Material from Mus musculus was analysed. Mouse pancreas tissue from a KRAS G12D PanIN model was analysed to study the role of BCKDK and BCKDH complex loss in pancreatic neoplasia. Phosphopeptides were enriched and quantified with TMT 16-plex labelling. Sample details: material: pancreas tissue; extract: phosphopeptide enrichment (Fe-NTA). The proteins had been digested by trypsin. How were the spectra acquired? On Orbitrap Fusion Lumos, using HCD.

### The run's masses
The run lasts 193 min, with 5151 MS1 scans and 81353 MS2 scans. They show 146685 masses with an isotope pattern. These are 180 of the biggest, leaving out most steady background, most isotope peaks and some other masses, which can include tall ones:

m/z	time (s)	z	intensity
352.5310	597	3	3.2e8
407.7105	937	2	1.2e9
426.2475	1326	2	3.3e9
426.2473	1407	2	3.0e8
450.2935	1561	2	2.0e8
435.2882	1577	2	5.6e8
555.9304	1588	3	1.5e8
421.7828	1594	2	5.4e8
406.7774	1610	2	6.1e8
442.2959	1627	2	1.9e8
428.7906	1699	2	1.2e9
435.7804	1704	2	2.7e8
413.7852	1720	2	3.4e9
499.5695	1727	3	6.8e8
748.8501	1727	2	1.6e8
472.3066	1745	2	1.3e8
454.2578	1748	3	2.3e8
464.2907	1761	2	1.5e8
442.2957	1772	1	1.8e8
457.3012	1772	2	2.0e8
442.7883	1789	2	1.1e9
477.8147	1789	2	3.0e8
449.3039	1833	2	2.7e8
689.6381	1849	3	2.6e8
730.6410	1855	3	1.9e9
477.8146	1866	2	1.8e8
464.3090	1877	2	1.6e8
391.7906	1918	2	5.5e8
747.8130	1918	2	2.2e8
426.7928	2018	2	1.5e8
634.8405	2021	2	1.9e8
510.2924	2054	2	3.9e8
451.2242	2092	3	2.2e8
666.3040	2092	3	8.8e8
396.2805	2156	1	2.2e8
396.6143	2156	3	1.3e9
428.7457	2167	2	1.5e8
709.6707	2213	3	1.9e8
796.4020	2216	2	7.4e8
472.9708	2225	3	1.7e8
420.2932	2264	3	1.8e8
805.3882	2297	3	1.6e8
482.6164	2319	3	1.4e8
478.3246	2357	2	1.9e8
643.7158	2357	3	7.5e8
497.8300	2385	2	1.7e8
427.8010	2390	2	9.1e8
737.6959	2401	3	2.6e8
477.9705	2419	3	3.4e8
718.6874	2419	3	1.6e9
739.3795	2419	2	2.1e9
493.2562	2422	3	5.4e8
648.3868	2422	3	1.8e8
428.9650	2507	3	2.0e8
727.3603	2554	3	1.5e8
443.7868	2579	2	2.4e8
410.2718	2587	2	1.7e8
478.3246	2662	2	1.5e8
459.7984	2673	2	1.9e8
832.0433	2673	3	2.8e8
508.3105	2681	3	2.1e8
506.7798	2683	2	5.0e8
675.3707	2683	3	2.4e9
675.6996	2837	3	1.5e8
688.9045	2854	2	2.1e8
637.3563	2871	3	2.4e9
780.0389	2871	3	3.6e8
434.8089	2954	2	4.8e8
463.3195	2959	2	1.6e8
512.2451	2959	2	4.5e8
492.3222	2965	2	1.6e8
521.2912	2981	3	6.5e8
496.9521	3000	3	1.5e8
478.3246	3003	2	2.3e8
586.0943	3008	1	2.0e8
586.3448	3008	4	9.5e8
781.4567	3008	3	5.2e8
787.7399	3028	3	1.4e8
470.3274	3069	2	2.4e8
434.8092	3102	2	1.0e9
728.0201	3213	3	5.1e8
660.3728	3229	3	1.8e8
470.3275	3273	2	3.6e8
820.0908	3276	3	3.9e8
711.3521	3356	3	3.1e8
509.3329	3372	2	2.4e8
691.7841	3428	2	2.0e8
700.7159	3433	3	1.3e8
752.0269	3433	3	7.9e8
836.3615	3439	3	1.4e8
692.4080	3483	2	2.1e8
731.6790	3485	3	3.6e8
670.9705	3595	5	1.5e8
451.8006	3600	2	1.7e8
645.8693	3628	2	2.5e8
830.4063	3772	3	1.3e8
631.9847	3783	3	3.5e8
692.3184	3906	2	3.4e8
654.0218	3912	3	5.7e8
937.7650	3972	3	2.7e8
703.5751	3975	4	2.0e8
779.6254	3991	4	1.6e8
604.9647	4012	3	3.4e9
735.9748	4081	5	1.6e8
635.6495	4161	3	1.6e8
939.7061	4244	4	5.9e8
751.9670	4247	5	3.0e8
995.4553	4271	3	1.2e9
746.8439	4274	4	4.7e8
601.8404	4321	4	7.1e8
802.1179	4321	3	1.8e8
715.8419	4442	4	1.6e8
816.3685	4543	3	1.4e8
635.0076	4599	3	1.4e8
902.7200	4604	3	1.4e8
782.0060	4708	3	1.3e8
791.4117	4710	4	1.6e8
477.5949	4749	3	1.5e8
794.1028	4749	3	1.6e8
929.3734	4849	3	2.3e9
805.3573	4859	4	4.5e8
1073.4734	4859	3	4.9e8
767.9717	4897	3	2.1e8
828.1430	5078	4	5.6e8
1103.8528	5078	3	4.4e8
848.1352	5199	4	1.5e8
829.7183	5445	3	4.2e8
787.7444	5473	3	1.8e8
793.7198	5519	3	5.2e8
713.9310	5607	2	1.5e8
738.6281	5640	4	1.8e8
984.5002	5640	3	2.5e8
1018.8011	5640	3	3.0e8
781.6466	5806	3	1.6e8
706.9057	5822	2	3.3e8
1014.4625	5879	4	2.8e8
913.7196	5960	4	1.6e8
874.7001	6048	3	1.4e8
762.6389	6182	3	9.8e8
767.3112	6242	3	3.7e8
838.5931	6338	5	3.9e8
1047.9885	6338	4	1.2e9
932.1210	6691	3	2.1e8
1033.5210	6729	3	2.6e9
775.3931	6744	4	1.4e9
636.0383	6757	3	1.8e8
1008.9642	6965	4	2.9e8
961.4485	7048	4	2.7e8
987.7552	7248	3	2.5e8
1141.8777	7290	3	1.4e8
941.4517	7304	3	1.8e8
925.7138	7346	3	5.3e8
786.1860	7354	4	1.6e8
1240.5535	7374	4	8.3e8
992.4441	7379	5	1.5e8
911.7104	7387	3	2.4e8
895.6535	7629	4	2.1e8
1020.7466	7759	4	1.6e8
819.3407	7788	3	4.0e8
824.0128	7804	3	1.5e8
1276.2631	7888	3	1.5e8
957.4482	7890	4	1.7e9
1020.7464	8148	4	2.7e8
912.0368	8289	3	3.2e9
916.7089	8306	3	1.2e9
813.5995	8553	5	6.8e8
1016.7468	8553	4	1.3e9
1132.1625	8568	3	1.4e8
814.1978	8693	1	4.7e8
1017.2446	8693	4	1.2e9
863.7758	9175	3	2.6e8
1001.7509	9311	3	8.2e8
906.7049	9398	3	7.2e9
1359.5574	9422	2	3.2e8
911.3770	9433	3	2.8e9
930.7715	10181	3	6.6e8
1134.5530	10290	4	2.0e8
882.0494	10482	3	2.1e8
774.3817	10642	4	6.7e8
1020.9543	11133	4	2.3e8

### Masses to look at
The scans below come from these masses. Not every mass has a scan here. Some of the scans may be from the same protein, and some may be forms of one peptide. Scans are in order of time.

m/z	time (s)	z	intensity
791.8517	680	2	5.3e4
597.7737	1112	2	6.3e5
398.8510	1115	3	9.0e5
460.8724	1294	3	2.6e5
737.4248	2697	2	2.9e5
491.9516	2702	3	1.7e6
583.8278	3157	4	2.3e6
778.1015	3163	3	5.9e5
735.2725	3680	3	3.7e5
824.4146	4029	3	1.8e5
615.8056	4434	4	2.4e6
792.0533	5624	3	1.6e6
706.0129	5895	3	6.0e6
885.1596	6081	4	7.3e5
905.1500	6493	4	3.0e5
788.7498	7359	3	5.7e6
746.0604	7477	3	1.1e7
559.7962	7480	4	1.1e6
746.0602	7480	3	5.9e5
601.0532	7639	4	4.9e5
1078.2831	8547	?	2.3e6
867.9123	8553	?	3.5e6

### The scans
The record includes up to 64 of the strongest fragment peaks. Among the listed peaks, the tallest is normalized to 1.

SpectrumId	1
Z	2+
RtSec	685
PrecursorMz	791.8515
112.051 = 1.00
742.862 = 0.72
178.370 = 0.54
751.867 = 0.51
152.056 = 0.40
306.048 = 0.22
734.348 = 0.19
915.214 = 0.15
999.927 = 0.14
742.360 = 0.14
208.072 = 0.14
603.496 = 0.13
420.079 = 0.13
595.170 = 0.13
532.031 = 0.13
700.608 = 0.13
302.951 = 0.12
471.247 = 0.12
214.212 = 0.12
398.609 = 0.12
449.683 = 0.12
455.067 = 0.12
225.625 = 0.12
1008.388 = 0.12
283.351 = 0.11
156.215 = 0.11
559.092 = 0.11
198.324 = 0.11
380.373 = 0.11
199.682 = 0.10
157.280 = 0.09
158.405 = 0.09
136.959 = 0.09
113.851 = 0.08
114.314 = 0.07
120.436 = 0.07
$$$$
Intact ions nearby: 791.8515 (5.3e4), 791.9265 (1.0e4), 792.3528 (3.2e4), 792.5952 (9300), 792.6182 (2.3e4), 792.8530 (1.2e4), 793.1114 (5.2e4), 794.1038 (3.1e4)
Peptide candidates: no peptide assigned

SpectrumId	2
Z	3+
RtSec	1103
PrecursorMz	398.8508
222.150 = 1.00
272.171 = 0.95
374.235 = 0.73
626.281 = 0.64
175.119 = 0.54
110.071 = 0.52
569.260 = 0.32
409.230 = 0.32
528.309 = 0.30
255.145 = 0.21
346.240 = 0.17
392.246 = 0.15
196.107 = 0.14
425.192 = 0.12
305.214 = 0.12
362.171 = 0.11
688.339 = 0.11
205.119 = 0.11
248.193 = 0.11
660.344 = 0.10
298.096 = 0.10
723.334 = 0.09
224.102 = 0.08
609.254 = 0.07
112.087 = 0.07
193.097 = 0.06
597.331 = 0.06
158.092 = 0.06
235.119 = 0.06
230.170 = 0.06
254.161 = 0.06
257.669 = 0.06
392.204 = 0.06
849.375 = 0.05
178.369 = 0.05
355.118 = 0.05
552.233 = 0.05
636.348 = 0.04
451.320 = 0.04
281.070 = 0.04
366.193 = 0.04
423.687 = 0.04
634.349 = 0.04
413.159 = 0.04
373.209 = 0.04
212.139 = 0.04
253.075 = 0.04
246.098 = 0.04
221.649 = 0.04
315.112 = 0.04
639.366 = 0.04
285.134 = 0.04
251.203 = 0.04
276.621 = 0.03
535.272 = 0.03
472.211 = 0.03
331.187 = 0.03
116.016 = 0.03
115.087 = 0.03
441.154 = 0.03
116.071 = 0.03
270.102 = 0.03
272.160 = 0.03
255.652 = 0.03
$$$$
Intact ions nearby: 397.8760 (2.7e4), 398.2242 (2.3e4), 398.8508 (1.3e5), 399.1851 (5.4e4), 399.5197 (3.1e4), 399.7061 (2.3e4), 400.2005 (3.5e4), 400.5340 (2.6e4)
Peptide candidates: {"[TMTpro]-S[Phospho]PGC[Carbamidomethyl]HPR": 0.99}
From: Zinc finger protein 768 (Znf768, Q8R0T2)
Matched peaks: 110.071 (immonium H), 112.087 (immonium R-NH3), 158.092 (y1-NH3), 175.119 (y1), 205.119 (y3 2+), 235.119 (int. HP), 254.161 (y2-H2O), 255.145 (y2-NH3), 270.102 (int. C[Carbamidomethyl]H-CO), 272.171 (y2), 276.621 (y4-NH3 2+), 285.134 (y4 2+), 298.096 (int. C[Carbamidomethyl]H), 305.214 (intact tag), 315.112 (int. PGC[Carbamidomethyl]), 355.118 (int. GC[Carbamidomethyl]H), 362.171 (y6 2+), 366.193 (prec-H3PO4 3+), 392.204 (y3-NH3), 409.230 (y3), 472.211 (b1), 528.309 (b3-H3PO4), 552.233 (y4-NH3), 569.260 (b2), 609.254 (y5-NH3), 626.281 (b3), 688.339 (b4-H3PO4), 723.334 (y6)

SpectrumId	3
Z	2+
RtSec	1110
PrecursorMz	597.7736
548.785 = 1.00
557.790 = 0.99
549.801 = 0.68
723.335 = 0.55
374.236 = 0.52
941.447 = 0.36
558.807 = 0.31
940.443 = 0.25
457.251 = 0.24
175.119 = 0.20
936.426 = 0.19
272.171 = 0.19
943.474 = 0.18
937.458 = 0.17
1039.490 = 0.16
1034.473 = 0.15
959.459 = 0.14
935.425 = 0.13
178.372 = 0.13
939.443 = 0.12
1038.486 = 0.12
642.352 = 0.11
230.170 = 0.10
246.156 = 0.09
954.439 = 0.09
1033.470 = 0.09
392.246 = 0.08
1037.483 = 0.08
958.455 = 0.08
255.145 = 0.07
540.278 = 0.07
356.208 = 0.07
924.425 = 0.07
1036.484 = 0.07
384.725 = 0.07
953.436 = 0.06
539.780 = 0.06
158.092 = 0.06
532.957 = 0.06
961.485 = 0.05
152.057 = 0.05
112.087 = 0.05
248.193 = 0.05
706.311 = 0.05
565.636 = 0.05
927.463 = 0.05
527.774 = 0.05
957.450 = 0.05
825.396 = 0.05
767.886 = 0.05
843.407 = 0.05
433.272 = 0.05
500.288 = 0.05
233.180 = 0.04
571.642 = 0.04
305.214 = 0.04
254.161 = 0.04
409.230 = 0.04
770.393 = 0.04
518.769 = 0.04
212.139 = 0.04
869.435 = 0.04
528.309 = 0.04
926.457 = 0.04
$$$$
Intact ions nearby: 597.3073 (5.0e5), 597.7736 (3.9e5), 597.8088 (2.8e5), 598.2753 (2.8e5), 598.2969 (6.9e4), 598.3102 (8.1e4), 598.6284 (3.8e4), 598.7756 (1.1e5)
The same neutral mass as scan 2, in a different charge state and at about the same time. Shared peaks include that scan's y1, y2, y3 and y6.
Peptide candidates: {"[TMTpro]-S[Phospho]PGC[Carbamidomethyl]HPR": 0.99}
From: Zinc finger protein 768 (Znf768, Q8R0T2)
Matched peaks: 112.087 (immonium R-NH3), 158.092 (y1-NH3), 175.119 (y1), 254.161 (y2-H2O), 255.145 (y2-NH3), 272.171 (y2), 305.214 (intact tag), 409.230 (y3), 528.309 (b3-H3PO4), 548.785 (prec-H3PO4 2+), 706.311 (y6-NH3), 723.335 (y6), 825.396 (b5-H3PO4)

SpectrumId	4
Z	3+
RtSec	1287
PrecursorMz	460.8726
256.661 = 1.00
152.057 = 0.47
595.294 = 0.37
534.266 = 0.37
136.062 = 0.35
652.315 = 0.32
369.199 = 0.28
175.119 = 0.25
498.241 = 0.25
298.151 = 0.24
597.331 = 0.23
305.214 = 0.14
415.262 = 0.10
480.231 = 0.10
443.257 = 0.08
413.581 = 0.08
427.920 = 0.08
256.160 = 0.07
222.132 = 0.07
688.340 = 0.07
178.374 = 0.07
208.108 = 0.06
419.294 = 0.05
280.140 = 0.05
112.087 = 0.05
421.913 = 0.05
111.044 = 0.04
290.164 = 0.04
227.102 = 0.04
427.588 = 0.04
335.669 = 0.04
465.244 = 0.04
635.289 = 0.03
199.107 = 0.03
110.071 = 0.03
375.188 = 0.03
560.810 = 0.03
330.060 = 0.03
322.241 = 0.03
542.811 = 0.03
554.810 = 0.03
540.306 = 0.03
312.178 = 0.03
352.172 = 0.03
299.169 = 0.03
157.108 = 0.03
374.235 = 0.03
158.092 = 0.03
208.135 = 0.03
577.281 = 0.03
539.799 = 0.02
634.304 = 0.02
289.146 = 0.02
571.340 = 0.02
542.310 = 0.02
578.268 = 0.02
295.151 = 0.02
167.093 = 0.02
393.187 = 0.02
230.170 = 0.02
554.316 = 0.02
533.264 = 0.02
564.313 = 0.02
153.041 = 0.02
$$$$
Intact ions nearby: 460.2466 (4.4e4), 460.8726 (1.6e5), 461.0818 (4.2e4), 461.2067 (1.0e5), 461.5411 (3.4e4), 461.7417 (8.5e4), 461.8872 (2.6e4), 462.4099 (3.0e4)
Peptide candidates: {"[TMTpro]-C[Carbamidomethyl]S[Phospho]PGPEGHR": 0.99}
From: BRD4-interacting chromatin-remodeling complex-associated protein-like (Bicral, Q8CHH5)
Matched peaks: 110.071 (immonium H), 112.087 (immonium R-NH3), 157.108 (y1-H2O), 158.092 (y1-NH3), 175.119 (y1), 199.107 (int. PE-CO), 227.102 (int. PE), 289.146 (y5-H2O 2+), 295.151 (y2-NH3), 298.151 (y5 2+), 305.214 (intact tag), 312.178 (y2), 352.172 (y3-NH3), 369.199 (y3), 375.188 (y7 2+), 465.244 (b1), 480.231 (y4-H2O), 498.241 (y4), 534.266 (b2-H3PO4), 577.281 (y5-H2O), 578.268 (y5-NH3), 595.294 (y5), 634.304 (y6-H2O), 635.289 (y6-NH3), 652.315 (y6), 688.340 (b4-H3PO4)

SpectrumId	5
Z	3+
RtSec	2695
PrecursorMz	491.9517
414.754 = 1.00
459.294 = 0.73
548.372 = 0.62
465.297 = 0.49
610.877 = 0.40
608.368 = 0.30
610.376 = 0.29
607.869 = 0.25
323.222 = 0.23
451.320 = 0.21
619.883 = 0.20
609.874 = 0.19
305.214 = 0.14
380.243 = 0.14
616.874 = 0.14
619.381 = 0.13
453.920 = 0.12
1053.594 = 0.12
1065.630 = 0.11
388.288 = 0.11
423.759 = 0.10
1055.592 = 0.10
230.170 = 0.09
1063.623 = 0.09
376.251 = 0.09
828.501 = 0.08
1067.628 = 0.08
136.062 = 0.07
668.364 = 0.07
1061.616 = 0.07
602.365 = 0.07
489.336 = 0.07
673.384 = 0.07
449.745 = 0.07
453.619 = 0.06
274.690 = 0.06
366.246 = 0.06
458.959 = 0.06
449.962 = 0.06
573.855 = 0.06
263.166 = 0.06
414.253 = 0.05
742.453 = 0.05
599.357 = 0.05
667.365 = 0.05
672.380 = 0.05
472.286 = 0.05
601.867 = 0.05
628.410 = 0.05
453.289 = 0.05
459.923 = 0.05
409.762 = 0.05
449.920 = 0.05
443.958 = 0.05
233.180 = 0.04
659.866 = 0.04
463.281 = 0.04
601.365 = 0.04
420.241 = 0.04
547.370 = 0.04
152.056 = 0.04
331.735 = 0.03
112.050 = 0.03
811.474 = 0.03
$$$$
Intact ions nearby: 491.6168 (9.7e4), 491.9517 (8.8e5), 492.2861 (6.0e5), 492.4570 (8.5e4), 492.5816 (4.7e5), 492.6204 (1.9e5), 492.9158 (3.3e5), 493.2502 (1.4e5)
Peptide candidates: {"[TMTpro]-ALRNS[Phospho]PK[TMTpro]": 0.99}
From: BRD4-interacting chromatin-remodeling complex-associated protein-like (Bicral, Q8CHH5)
Matched peaks: 274.690 (y2 2+), 305.214 (intact tag), 323.222 (b3 2+), 376.251 (b1), 380.243 (b4 2+), 414.754 (b5-H3PO4 2+), 451.320 (y1), 459.294 (prec-H3PO4 3+), 463.281 (b6-H3PO4 2+), 489.336 (b2), 548.372 (y2), 628.410 (b3-NH3), 742.453 (b4-NH3), 828.501 (b5-H3PO4)

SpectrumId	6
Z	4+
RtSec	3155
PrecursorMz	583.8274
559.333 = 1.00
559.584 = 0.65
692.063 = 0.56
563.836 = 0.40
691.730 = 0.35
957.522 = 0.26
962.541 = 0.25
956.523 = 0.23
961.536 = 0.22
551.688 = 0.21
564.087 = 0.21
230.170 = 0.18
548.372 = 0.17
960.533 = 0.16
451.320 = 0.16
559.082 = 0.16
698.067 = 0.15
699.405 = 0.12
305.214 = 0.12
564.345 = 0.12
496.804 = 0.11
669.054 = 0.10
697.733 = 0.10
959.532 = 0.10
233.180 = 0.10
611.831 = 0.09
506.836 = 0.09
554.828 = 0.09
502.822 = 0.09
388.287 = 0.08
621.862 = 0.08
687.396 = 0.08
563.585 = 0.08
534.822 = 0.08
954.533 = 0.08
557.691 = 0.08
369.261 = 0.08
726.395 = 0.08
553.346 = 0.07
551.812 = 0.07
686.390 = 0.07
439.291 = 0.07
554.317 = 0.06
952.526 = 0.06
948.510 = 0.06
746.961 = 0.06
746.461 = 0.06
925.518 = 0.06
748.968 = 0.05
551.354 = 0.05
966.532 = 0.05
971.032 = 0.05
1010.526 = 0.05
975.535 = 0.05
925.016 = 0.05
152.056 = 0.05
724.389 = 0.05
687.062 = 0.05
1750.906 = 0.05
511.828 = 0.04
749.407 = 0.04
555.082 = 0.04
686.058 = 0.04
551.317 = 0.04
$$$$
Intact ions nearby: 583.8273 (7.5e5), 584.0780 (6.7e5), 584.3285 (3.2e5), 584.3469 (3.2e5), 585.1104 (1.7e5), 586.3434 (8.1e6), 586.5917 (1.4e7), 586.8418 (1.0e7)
Peptide candidates: {"[TMTpro]-K[TMTpro]AS[Phospho]DDDEK[TMTpro]K[TMTpro]": 0.99}
From: Cyclic AMP-dependent transcription factor ATF-7 (Atf7, Q8R0S1)
Matched peaks: 305.214 (intact tag), 369.261 (b1 2+), 439.291 (b3-H3PO4 2+), 451.320 (y1), 496.804 (b4-H3PO4 2+), 506.836 (y3 2+), 554.317 (b5-H3PO4 2+), 559.333 (prec-H3PO4 4+), 559.584 (prec-H3PO4 4+ isotope), 564.345 (y4 2+), 611.831 (b6-H3PO4 2+), 621.862 (y5 2+), 749.407 (y8-H3PO4 2+)

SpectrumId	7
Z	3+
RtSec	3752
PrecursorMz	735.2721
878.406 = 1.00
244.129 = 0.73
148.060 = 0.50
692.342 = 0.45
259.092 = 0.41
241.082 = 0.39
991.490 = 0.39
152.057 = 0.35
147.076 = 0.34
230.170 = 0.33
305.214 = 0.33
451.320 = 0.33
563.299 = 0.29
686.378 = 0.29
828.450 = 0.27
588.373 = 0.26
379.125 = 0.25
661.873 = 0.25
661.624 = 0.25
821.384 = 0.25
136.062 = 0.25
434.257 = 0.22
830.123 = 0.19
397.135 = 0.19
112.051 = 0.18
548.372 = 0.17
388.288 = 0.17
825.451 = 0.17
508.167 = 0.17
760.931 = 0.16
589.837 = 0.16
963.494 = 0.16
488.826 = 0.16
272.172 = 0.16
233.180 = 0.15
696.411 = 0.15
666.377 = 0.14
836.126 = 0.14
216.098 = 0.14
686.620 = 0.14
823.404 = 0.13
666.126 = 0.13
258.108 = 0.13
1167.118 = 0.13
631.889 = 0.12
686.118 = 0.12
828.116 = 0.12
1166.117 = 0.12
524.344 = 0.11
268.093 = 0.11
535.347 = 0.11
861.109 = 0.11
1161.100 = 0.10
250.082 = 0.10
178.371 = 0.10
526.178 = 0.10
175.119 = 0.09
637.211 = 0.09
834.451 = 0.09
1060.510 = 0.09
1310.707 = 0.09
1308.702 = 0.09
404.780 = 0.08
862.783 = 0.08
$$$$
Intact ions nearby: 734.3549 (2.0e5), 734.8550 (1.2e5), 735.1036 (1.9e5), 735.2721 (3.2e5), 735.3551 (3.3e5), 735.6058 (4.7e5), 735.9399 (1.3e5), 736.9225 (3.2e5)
Peptide candidates: no reliable match

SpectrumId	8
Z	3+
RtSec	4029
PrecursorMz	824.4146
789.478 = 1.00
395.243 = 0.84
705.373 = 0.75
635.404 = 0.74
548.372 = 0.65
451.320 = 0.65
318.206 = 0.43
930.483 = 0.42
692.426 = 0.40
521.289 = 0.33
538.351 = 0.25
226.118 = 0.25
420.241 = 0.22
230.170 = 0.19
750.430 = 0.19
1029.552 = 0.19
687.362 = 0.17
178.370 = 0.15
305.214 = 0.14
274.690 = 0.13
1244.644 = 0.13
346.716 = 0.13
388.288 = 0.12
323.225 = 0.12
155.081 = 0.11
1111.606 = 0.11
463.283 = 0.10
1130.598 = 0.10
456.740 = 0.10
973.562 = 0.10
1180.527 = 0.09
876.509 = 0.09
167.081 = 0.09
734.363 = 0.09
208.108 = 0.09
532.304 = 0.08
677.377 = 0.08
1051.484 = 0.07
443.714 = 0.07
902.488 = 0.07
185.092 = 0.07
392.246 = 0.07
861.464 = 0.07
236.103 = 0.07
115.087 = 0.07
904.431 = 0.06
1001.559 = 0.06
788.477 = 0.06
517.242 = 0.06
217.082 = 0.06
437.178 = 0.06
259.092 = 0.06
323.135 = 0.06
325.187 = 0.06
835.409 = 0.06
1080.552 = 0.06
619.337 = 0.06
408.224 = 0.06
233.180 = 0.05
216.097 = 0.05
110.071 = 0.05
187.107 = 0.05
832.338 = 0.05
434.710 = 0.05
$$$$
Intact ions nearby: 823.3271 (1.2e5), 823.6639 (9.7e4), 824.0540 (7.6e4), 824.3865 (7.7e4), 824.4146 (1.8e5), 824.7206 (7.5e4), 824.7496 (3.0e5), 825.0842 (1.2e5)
Peptide candidates: {"[TMTpro]-DTPSPQVTGGSS[Phospho]PSPGPSK[TMTpro]": 0.85, "[TMTpro]-DTPSPQVTGGS[Phospho]SPSPGPSK[TMTpro]": 0.10}
From: Microtubule-associated tumor suppressor 1 homolog (Mtus1, Q5HZI1)
Matched peaks under the best match: 155.081 (int. PG), 167.081 (int. PS-H2O), 185.092 (int. PS), 216.097 (int. TGG), 226.118 (int. PQ), 305.214 (intact tag), 318.206 (y3 2+), 325.187 (int. PQV), 346.716 (y4 2+), 392.246 (a1), 395.243 (y5 2+), 420.241 (b1), 451.320 (y1), 521.289 (b2), 538.351 (y2), 635.404 (y3), 677.377 (a4), 687.362 (b4-H2O), 692.426 (y4), 705.373 (b4), 789.478 (y5), 835.409 (y14 2+), 876.509 (y6), 902.488 (a6), 930.483 (b6), 973.562 (y7), 1001.559 (a7), 1029.552 (b7), 1130.598 (b8), 1244.644 (b10)

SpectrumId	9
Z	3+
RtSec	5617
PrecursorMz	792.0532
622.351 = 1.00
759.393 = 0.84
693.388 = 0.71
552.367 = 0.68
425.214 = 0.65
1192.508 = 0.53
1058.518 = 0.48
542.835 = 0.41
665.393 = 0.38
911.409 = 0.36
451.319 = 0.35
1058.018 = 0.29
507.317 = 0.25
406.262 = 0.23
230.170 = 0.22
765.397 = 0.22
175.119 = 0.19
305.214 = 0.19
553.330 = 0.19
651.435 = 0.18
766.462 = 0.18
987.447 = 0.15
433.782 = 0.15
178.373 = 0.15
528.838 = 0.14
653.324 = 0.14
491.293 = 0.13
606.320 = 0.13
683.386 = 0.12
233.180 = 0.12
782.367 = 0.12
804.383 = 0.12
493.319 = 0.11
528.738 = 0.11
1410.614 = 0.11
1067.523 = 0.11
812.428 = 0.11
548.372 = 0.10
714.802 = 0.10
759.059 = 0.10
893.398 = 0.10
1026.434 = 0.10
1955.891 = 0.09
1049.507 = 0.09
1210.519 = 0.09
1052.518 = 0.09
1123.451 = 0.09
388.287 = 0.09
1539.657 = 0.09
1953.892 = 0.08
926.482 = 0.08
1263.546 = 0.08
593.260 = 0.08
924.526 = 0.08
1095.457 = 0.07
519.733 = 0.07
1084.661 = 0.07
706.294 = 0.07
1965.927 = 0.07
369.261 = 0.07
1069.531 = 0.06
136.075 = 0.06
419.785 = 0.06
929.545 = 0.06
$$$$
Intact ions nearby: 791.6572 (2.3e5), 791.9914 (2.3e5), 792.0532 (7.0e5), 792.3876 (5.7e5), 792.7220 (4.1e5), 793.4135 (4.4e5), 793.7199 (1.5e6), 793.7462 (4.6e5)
Peptide candidates: {"[TMTpro]-K[TMTpro]EFAPS[Phospho]DEELDSYR": 0.99}
From: Sperm-associated antigen 7 (Spag7, Q7TNE3)
Matched peaks: 136.075 (immonium Y), 175.119 (y1), 305.214 (intact tag), 369.261 (b1 2+), 425.214 (y3), 433.782 (b2 2+), 507.317 (b3 2+), 542.835 (b4 2+), 653.324 (y5), 683.386 (b7-H3PO4 2+), 759.393 (prec-H3PO4 3+), 782.367 (y6), 812.428 (b9-H3PO4 2+), 893.398 (y7-H2O), 911.409 (y7), 926.482 (b11-H3PO4 2+), 1026.434 (y8), 1084.661 (b4), 1095.457 (y9-H3PO4), 1192.508 (y10-H3PO4), 1263.546 (y11-H3PO4), 1410.614 (y12-H3PO4), 1539.657 (y13-H3PO4)

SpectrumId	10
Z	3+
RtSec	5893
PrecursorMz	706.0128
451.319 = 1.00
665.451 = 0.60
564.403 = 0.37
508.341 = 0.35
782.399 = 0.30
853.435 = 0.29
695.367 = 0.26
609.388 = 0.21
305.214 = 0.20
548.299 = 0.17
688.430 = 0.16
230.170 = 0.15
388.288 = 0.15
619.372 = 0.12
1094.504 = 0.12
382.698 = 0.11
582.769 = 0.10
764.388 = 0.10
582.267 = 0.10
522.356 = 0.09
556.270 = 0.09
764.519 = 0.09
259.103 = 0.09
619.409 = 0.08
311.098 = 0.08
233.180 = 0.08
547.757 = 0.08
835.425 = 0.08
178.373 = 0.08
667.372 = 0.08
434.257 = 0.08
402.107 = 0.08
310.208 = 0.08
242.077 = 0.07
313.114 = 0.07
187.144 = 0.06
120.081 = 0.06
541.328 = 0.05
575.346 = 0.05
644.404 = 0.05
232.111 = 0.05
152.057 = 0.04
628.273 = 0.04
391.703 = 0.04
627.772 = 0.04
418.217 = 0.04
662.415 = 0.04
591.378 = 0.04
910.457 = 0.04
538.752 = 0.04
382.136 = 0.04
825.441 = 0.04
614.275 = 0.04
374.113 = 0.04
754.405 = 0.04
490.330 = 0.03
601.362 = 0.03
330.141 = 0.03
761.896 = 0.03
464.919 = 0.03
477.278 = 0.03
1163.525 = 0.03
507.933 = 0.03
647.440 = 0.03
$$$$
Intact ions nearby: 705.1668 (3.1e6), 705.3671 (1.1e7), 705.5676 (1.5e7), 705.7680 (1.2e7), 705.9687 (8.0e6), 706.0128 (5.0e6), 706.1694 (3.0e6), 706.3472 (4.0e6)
Peptide candidates: {"[TMTpro]-ENFSAGS[Phospho]DC[Carbamidomethyl]VTLK[TMTpro]": 0.99}
From: Protein FAM110C (Fam110c, Q8VE94)
Matched peaks: 120.081 (immonium F), 305.214 (intact tag), 434.257 (b1), 451.319 (y1), 548.299 (b2), 564.403 (y2), 647.440 (y3-H2O), 665.451 (y3), 667.372 (a3), 695.367 (b3), 754.405 (a4), 764.388 (b4-H2O), 764.519 (y4), 782.399 (b4), 825.441 (a5), 835.425 (b5-H2O), 853.435 (b5), 910.457 (b6), 1094.504 (b8-H3PO4)

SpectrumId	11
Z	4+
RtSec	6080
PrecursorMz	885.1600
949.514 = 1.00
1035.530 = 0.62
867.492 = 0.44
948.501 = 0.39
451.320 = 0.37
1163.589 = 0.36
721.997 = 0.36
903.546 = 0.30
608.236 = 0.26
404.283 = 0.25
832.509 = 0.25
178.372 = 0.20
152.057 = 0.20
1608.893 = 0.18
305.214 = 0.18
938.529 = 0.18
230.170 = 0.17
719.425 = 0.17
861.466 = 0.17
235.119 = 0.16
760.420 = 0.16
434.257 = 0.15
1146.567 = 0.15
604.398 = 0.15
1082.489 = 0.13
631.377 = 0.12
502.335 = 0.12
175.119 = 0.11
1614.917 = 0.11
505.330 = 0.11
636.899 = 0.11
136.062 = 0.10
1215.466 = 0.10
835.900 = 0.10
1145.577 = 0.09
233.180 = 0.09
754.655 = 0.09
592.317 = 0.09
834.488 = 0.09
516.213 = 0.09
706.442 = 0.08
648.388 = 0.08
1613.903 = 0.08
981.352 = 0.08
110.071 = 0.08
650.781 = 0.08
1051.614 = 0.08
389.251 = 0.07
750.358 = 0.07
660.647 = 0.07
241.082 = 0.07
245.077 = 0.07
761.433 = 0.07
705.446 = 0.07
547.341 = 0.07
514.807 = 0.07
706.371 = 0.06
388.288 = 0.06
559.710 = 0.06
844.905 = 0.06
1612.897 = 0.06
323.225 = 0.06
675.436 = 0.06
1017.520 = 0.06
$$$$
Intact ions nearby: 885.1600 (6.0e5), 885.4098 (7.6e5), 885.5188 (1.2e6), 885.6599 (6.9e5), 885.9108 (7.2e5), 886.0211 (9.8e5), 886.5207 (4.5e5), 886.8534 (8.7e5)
Peptide candidates: {"[TMTpro]-VTVTEDPHIDS[Phospho]HDNDSDIQSSTEELTLR": 0.65, "[TMTpro]-VTVTEDPHIDSHDNDS[Phospho]DIQSSTEELTLR": 0.35}
From: Microtubule-associated tumor suppressor 1 homolog (Mtus1, Q5HZI1)
Matched peaks under the best match: 110.071 (immonium H), 175.119 (y1), 235.119 (int. PH), 245.077 (int. ED), 305.214 (intact tag), 389.251 (y3), 404.283 (b1), 502.335 (y4), 505.330 (b2), 592.317 (b8 2+), 604.398 (b3), 631.377 (y5), 705.446 (b4), 706.371 (b10 2+), 754.655 (b17 3+), 760.420 (y6), 834.488 (b5), 861.466 (y7), 948.501 (y8), 949.514 (b6), 1017.520 (y9-H2O), 1035.530 (y9), 1082.489 (b17-H3PO4 2+), 1145.577 (y10-H2O), 1146.567 (y10-NH3), 1163.589 (y10)

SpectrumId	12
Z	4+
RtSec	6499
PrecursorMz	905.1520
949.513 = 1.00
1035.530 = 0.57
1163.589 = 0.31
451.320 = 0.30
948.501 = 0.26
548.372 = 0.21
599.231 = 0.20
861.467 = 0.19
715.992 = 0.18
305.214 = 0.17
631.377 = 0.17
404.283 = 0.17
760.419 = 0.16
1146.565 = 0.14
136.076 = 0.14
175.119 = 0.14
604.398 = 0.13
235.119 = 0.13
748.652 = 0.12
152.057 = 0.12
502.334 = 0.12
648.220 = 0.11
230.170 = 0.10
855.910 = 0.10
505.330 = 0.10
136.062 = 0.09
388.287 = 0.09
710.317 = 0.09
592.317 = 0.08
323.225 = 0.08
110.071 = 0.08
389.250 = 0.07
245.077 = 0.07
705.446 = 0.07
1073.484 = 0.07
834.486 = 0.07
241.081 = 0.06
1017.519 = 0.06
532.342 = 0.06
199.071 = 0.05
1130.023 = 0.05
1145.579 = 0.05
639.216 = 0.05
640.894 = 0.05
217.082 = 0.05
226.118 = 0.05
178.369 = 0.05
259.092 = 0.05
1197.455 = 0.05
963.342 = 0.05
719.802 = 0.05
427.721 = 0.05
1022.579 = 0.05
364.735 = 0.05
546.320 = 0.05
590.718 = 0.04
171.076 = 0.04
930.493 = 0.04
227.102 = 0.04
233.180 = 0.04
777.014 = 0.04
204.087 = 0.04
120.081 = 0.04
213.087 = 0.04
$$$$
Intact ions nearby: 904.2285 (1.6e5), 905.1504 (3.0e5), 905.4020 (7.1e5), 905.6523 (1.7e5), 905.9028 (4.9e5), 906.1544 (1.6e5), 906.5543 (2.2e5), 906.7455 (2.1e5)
Peptide candidates: {"[TMTpro]-VTVTEDPHIDS[Phospho]HDNDS[Phospho]DIQSSTEELTLR": 0.98}
From: Microtubule-associated tumor suppressor 1 homolog (Mtus1, Q5HZI1)
Matched peaks: 110.071 (immonium H), 175.119 (y1), 213.087 (int. DP), 217.082 (int. ED-CO), 235.119 (int. PH), 241.081 (int. EE-H2O), 245.077 (int. ED), 259.092 (int. EE), 305.214 (intact tag), 389.250 (y3), 404.283 (b1), 502.334 (y4), 505.330 (b2), 592.317 (b8 2+), 604.398 (b3), 631.377 (y5), 705.446 (b4), 760.419 (y6), 834.486 (b5), 861.467 (y7), 930.493 (y8-H2O), 948.501 (y8), 949.513 (b6), 1017.519 (y9-H2O), 1035.530 (y9), 1145.579 (y10-H2O), 1146.565 (y10-NH3), 1163.589 (y10)

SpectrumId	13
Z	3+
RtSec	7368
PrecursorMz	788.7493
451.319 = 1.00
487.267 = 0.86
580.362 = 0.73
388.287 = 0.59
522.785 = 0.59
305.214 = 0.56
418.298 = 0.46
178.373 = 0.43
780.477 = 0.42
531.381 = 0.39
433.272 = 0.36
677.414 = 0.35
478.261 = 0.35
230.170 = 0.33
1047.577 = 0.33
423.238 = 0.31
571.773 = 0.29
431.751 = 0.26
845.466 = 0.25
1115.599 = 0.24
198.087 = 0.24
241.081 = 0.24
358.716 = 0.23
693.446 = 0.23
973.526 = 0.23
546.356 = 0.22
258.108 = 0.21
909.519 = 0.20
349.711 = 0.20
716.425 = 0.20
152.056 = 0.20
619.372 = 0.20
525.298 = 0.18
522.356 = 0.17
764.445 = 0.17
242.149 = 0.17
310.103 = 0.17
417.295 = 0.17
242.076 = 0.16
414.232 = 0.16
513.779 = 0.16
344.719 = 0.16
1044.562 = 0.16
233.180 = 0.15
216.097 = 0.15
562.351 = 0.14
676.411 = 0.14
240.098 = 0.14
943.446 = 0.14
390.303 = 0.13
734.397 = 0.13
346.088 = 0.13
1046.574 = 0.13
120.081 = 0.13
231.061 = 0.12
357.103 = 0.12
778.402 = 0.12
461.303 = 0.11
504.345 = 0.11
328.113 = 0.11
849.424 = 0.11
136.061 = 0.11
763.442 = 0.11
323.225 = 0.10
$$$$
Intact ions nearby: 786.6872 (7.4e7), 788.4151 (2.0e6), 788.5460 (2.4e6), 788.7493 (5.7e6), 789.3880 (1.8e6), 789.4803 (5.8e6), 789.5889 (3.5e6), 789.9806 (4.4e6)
Peptide candidates: {"[TMTpro]-QLS[Phospho]TEQAALQESLEK[TMTpro] isolated at M+1": 0.85, "[TMTpro]-QLST[Phospho]EQAALQESLEK[TMTpro] isolated at M+1": 0.10}
From: Microtubule-associated tumor suppressor 1 homolog (Mtus1, Q5HZI1)
Matched peaks under the best match: 305.214 (intact tag), 433.272 (b1), 451.319 (y1), 546.356 (b2), 562.351 (y2-H2O), 580.362 (y2), 693.446 (y3), 716.425 (b4-H3PO4), 780.477 (y4), 845.466 (b5-H3PO4), 909.519 (y5), 943.446 (b5), 973.526 (b6-H3PO4), 1044.562 (b7-H3PO4), 1115.599 (b8-H3PO4)

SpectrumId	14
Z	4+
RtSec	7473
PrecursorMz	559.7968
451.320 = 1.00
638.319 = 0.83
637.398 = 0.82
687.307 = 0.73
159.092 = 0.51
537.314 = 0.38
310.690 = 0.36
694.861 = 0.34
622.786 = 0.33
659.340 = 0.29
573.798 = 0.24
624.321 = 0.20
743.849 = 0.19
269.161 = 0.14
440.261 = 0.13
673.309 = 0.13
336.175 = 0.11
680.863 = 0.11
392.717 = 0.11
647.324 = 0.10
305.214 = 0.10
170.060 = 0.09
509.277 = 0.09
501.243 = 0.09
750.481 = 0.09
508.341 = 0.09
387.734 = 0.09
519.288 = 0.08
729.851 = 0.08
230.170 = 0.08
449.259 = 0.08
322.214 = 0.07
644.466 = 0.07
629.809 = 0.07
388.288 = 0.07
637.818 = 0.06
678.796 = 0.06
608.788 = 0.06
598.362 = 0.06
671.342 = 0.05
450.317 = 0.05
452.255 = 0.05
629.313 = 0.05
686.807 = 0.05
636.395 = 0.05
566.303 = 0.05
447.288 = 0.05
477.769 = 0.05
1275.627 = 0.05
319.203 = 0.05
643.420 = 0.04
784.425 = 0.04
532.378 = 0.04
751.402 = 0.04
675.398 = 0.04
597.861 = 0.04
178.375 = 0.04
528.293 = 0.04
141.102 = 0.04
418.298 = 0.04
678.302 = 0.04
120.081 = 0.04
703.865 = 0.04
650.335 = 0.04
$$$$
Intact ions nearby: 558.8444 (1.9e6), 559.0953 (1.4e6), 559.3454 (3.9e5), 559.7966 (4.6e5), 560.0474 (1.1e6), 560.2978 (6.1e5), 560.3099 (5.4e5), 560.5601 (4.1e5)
Peptide candidates: {"[TMTpro]-RLS[Phospho]MENEELLWK[TMTpro]": 0.99}
From: Microtubule-associated tumor suppressor 1 homolog (Mtus1, Q5HZI1)
Matched peaks: 159.092 (immonium W), 305.214 (intact tag), 310.690 (y2-NH3 2+), 319.203 (y2 2+), 322.214 (b3-H3PO4 2+), 387.734 (b4-H3PO4 2+), 451.320 (y1), 452.255 (b5-H3PO4 2+), 501.243 (b5 2+), 509.277 (b6-H3PO4 2+), 573.798 (b7-H3PO4 2+), 622.786 (b7 2+), 637.398 (y2), 638.319 (b8-H3PO4 2+), 643.420 (b3-H3PO4), 678.302 (b8-H2O 2+), 678.796 (b8-NH3 2+), 687.307 (b8 2+), 694.861 (b9-H3PO4 2+), 743.849 (b9 2+), 750.481 (y3), 751.402 (b10-H3PO4 2+), 1275.627 (b8-H3PO4)

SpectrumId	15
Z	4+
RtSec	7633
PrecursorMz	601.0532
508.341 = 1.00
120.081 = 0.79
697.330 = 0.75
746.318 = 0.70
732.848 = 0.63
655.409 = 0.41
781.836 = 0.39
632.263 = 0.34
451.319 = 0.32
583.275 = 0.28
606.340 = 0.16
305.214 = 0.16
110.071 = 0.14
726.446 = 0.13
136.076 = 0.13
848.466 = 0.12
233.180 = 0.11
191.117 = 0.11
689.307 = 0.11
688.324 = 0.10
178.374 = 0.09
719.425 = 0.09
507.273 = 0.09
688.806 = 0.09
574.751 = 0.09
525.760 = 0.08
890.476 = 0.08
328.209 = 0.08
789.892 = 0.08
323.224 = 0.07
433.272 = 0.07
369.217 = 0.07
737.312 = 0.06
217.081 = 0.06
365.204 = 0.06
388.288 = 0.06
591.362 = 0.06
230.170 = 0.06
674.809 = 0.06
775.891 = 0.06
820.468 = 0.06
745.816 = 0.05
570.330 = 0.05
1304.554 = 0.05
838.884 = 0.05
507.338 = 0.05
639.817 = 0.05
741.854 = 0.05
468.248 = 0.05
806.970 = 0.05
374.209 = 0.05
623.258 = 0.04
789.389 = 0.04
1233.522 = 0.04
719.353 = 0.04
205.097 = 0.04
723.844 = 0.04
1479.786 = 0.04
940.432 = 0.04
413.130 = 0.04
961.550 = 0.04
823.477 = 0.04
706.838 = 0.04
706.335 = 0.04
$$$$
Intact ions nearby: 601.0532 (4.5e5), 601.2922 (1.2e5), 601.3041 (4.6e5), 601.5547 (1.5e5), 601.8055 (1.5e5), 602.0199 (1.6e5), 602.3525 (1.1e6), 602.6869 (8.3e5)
Peptide candidates: {"[TMTpro]-RFES[Phospho]EDDIDALAFGK[TMTpro]": 0.99}
From: Stabilin-2 (Stab2, Q8R4U0)
Matched peaks: 120.081 (immonium F), 205.097 (int. FG), 305.214 (intact tag), 328.209 (y3 2+), 369.217 (b3 2+), 451.319 (y1), 468.248 (b5-H3PO4 2+), 508.341 (y2), 525.760 (b6-H3PO4 2+), 574.751 (b6 2+), 583.275 (b7-H3PO4 2+), 591.362 (b2-NH3), 623.258 (b7-H2O 2+), 632.263 (b7 2+), 639.817 (b8-H3PO4 2+), 655.409 (y3), 688.806 (b8 2+), 689.307 (b8 2+ isotope), 697.330 (b9-H3PO4 2+), 726.446 (y4), 732.848 (b10-H3PO4 2+), 737.312 (b9-H2O 2+), 746.318 (b9 2+), 781.836 (b10 2+), 789.389 (b11-H3PO4 2+), 789.892 (b11-H3PO4 2+ isotope)

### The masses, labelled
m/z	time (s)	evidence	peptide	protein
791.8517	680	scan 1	unlabelled	-
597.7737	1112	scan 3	[TMTpro]-S[Phospho]PGC[Carbamidomethyl]HPR	Znf768
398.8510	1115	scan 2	[TMTpro]-S[Phospho]PGC[Carbamidomethyl]HPR	Znf768
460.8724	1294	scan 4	[TMTpro]-C[Carbamidomethyl]S[Phospho]PGPEGHR	Bicral
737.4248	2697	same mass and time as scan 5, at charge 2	[TMTpro]-ALRNS[Phospho]PK[TMTpro]	Bicral
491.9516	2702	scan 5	[TMTpro]-ALRNS[Phospho]PK[TMTpro]	Bicral
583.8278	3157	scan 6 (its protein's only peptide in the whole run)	[TMTpro]-K[TMTpro]AS[Phospho]DDDEK[TMTpro]K[TMTpro]	Atf7 (rests on one peptide)
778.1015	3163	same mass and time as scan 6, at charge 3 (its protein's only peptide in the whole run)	[TMTpro]-K[TMTpro]AS[Phospho]DDDEK[TMTpro]K[TMTpro]	Atf7 (rests on one peptide)
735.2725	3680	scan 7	unlabelled	-
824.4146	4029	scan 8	[TMTpro]-DTPSPQVTGGSS[Phospho]PSPGPSK[TMTpro] (site uncertain)	Mtus1
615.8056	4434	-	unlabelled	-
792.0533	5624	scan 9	[TMTpro]-K[TMTpro]EFAPS[Phospho]DEELDSYR	Spag7
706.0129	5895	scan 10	[TMTpro]-ENFSAGS[Phospho]DC[Carbamidomethyl]VTLK[TMTpro]	Fam110c
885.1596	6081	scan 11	[TMTpro]-VTVTEDPHIDS[Phospho]HDNDSDIQSSTEELTLR (site uncertain)	Mtus1
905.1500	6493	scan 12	[TMTpro]-VTVTEDPHIDS[Phospho]HDNDS[Phospho]DIQSSTEELTLR	Mtus1
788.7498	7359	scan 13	[TMTpro]-QLS[Phospho]TEQAALQESLEK[TMTpro] isolated at M+1 (site uncertain)	Mtus1
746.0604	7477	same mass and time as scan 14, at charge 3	[TMTpro]-RLS[Phospho]MENEELLWK[TMTpro]	Mtus1
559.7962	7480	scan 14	[TMTpro]-RLS[Phospho]MENEELLWK[TMTpro]	Mtus1
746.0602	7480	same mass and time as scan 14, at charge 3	[TMTpro]-RLS[Phospho]MENEELLWK[TMTpro]	Mtus1
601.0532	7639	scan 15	[TMTpro]-RFES[Phospho]EDDIDALAFGK[TMTpro]	Stab2
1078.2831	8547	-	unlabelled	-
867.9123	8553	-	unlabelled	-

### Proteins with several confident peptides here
- Scans 4 and 5: 2 peptides of BRD4-interacting chromatin-remodeling complex-associated protein-like (Bicral, Q8CHH5). These scans cover residues 929-937 and 972-978 of its 1074 residues.
- Scans 8, 11, 12, 13 and 14: 4 peptides of Microtubule-associated tumor suppressor 1 homolog (Mtus1, Q5HZI1). These scans cover residues 365-392, 522-540, 1141-1155 and 1162-1173 of its 1210 residues.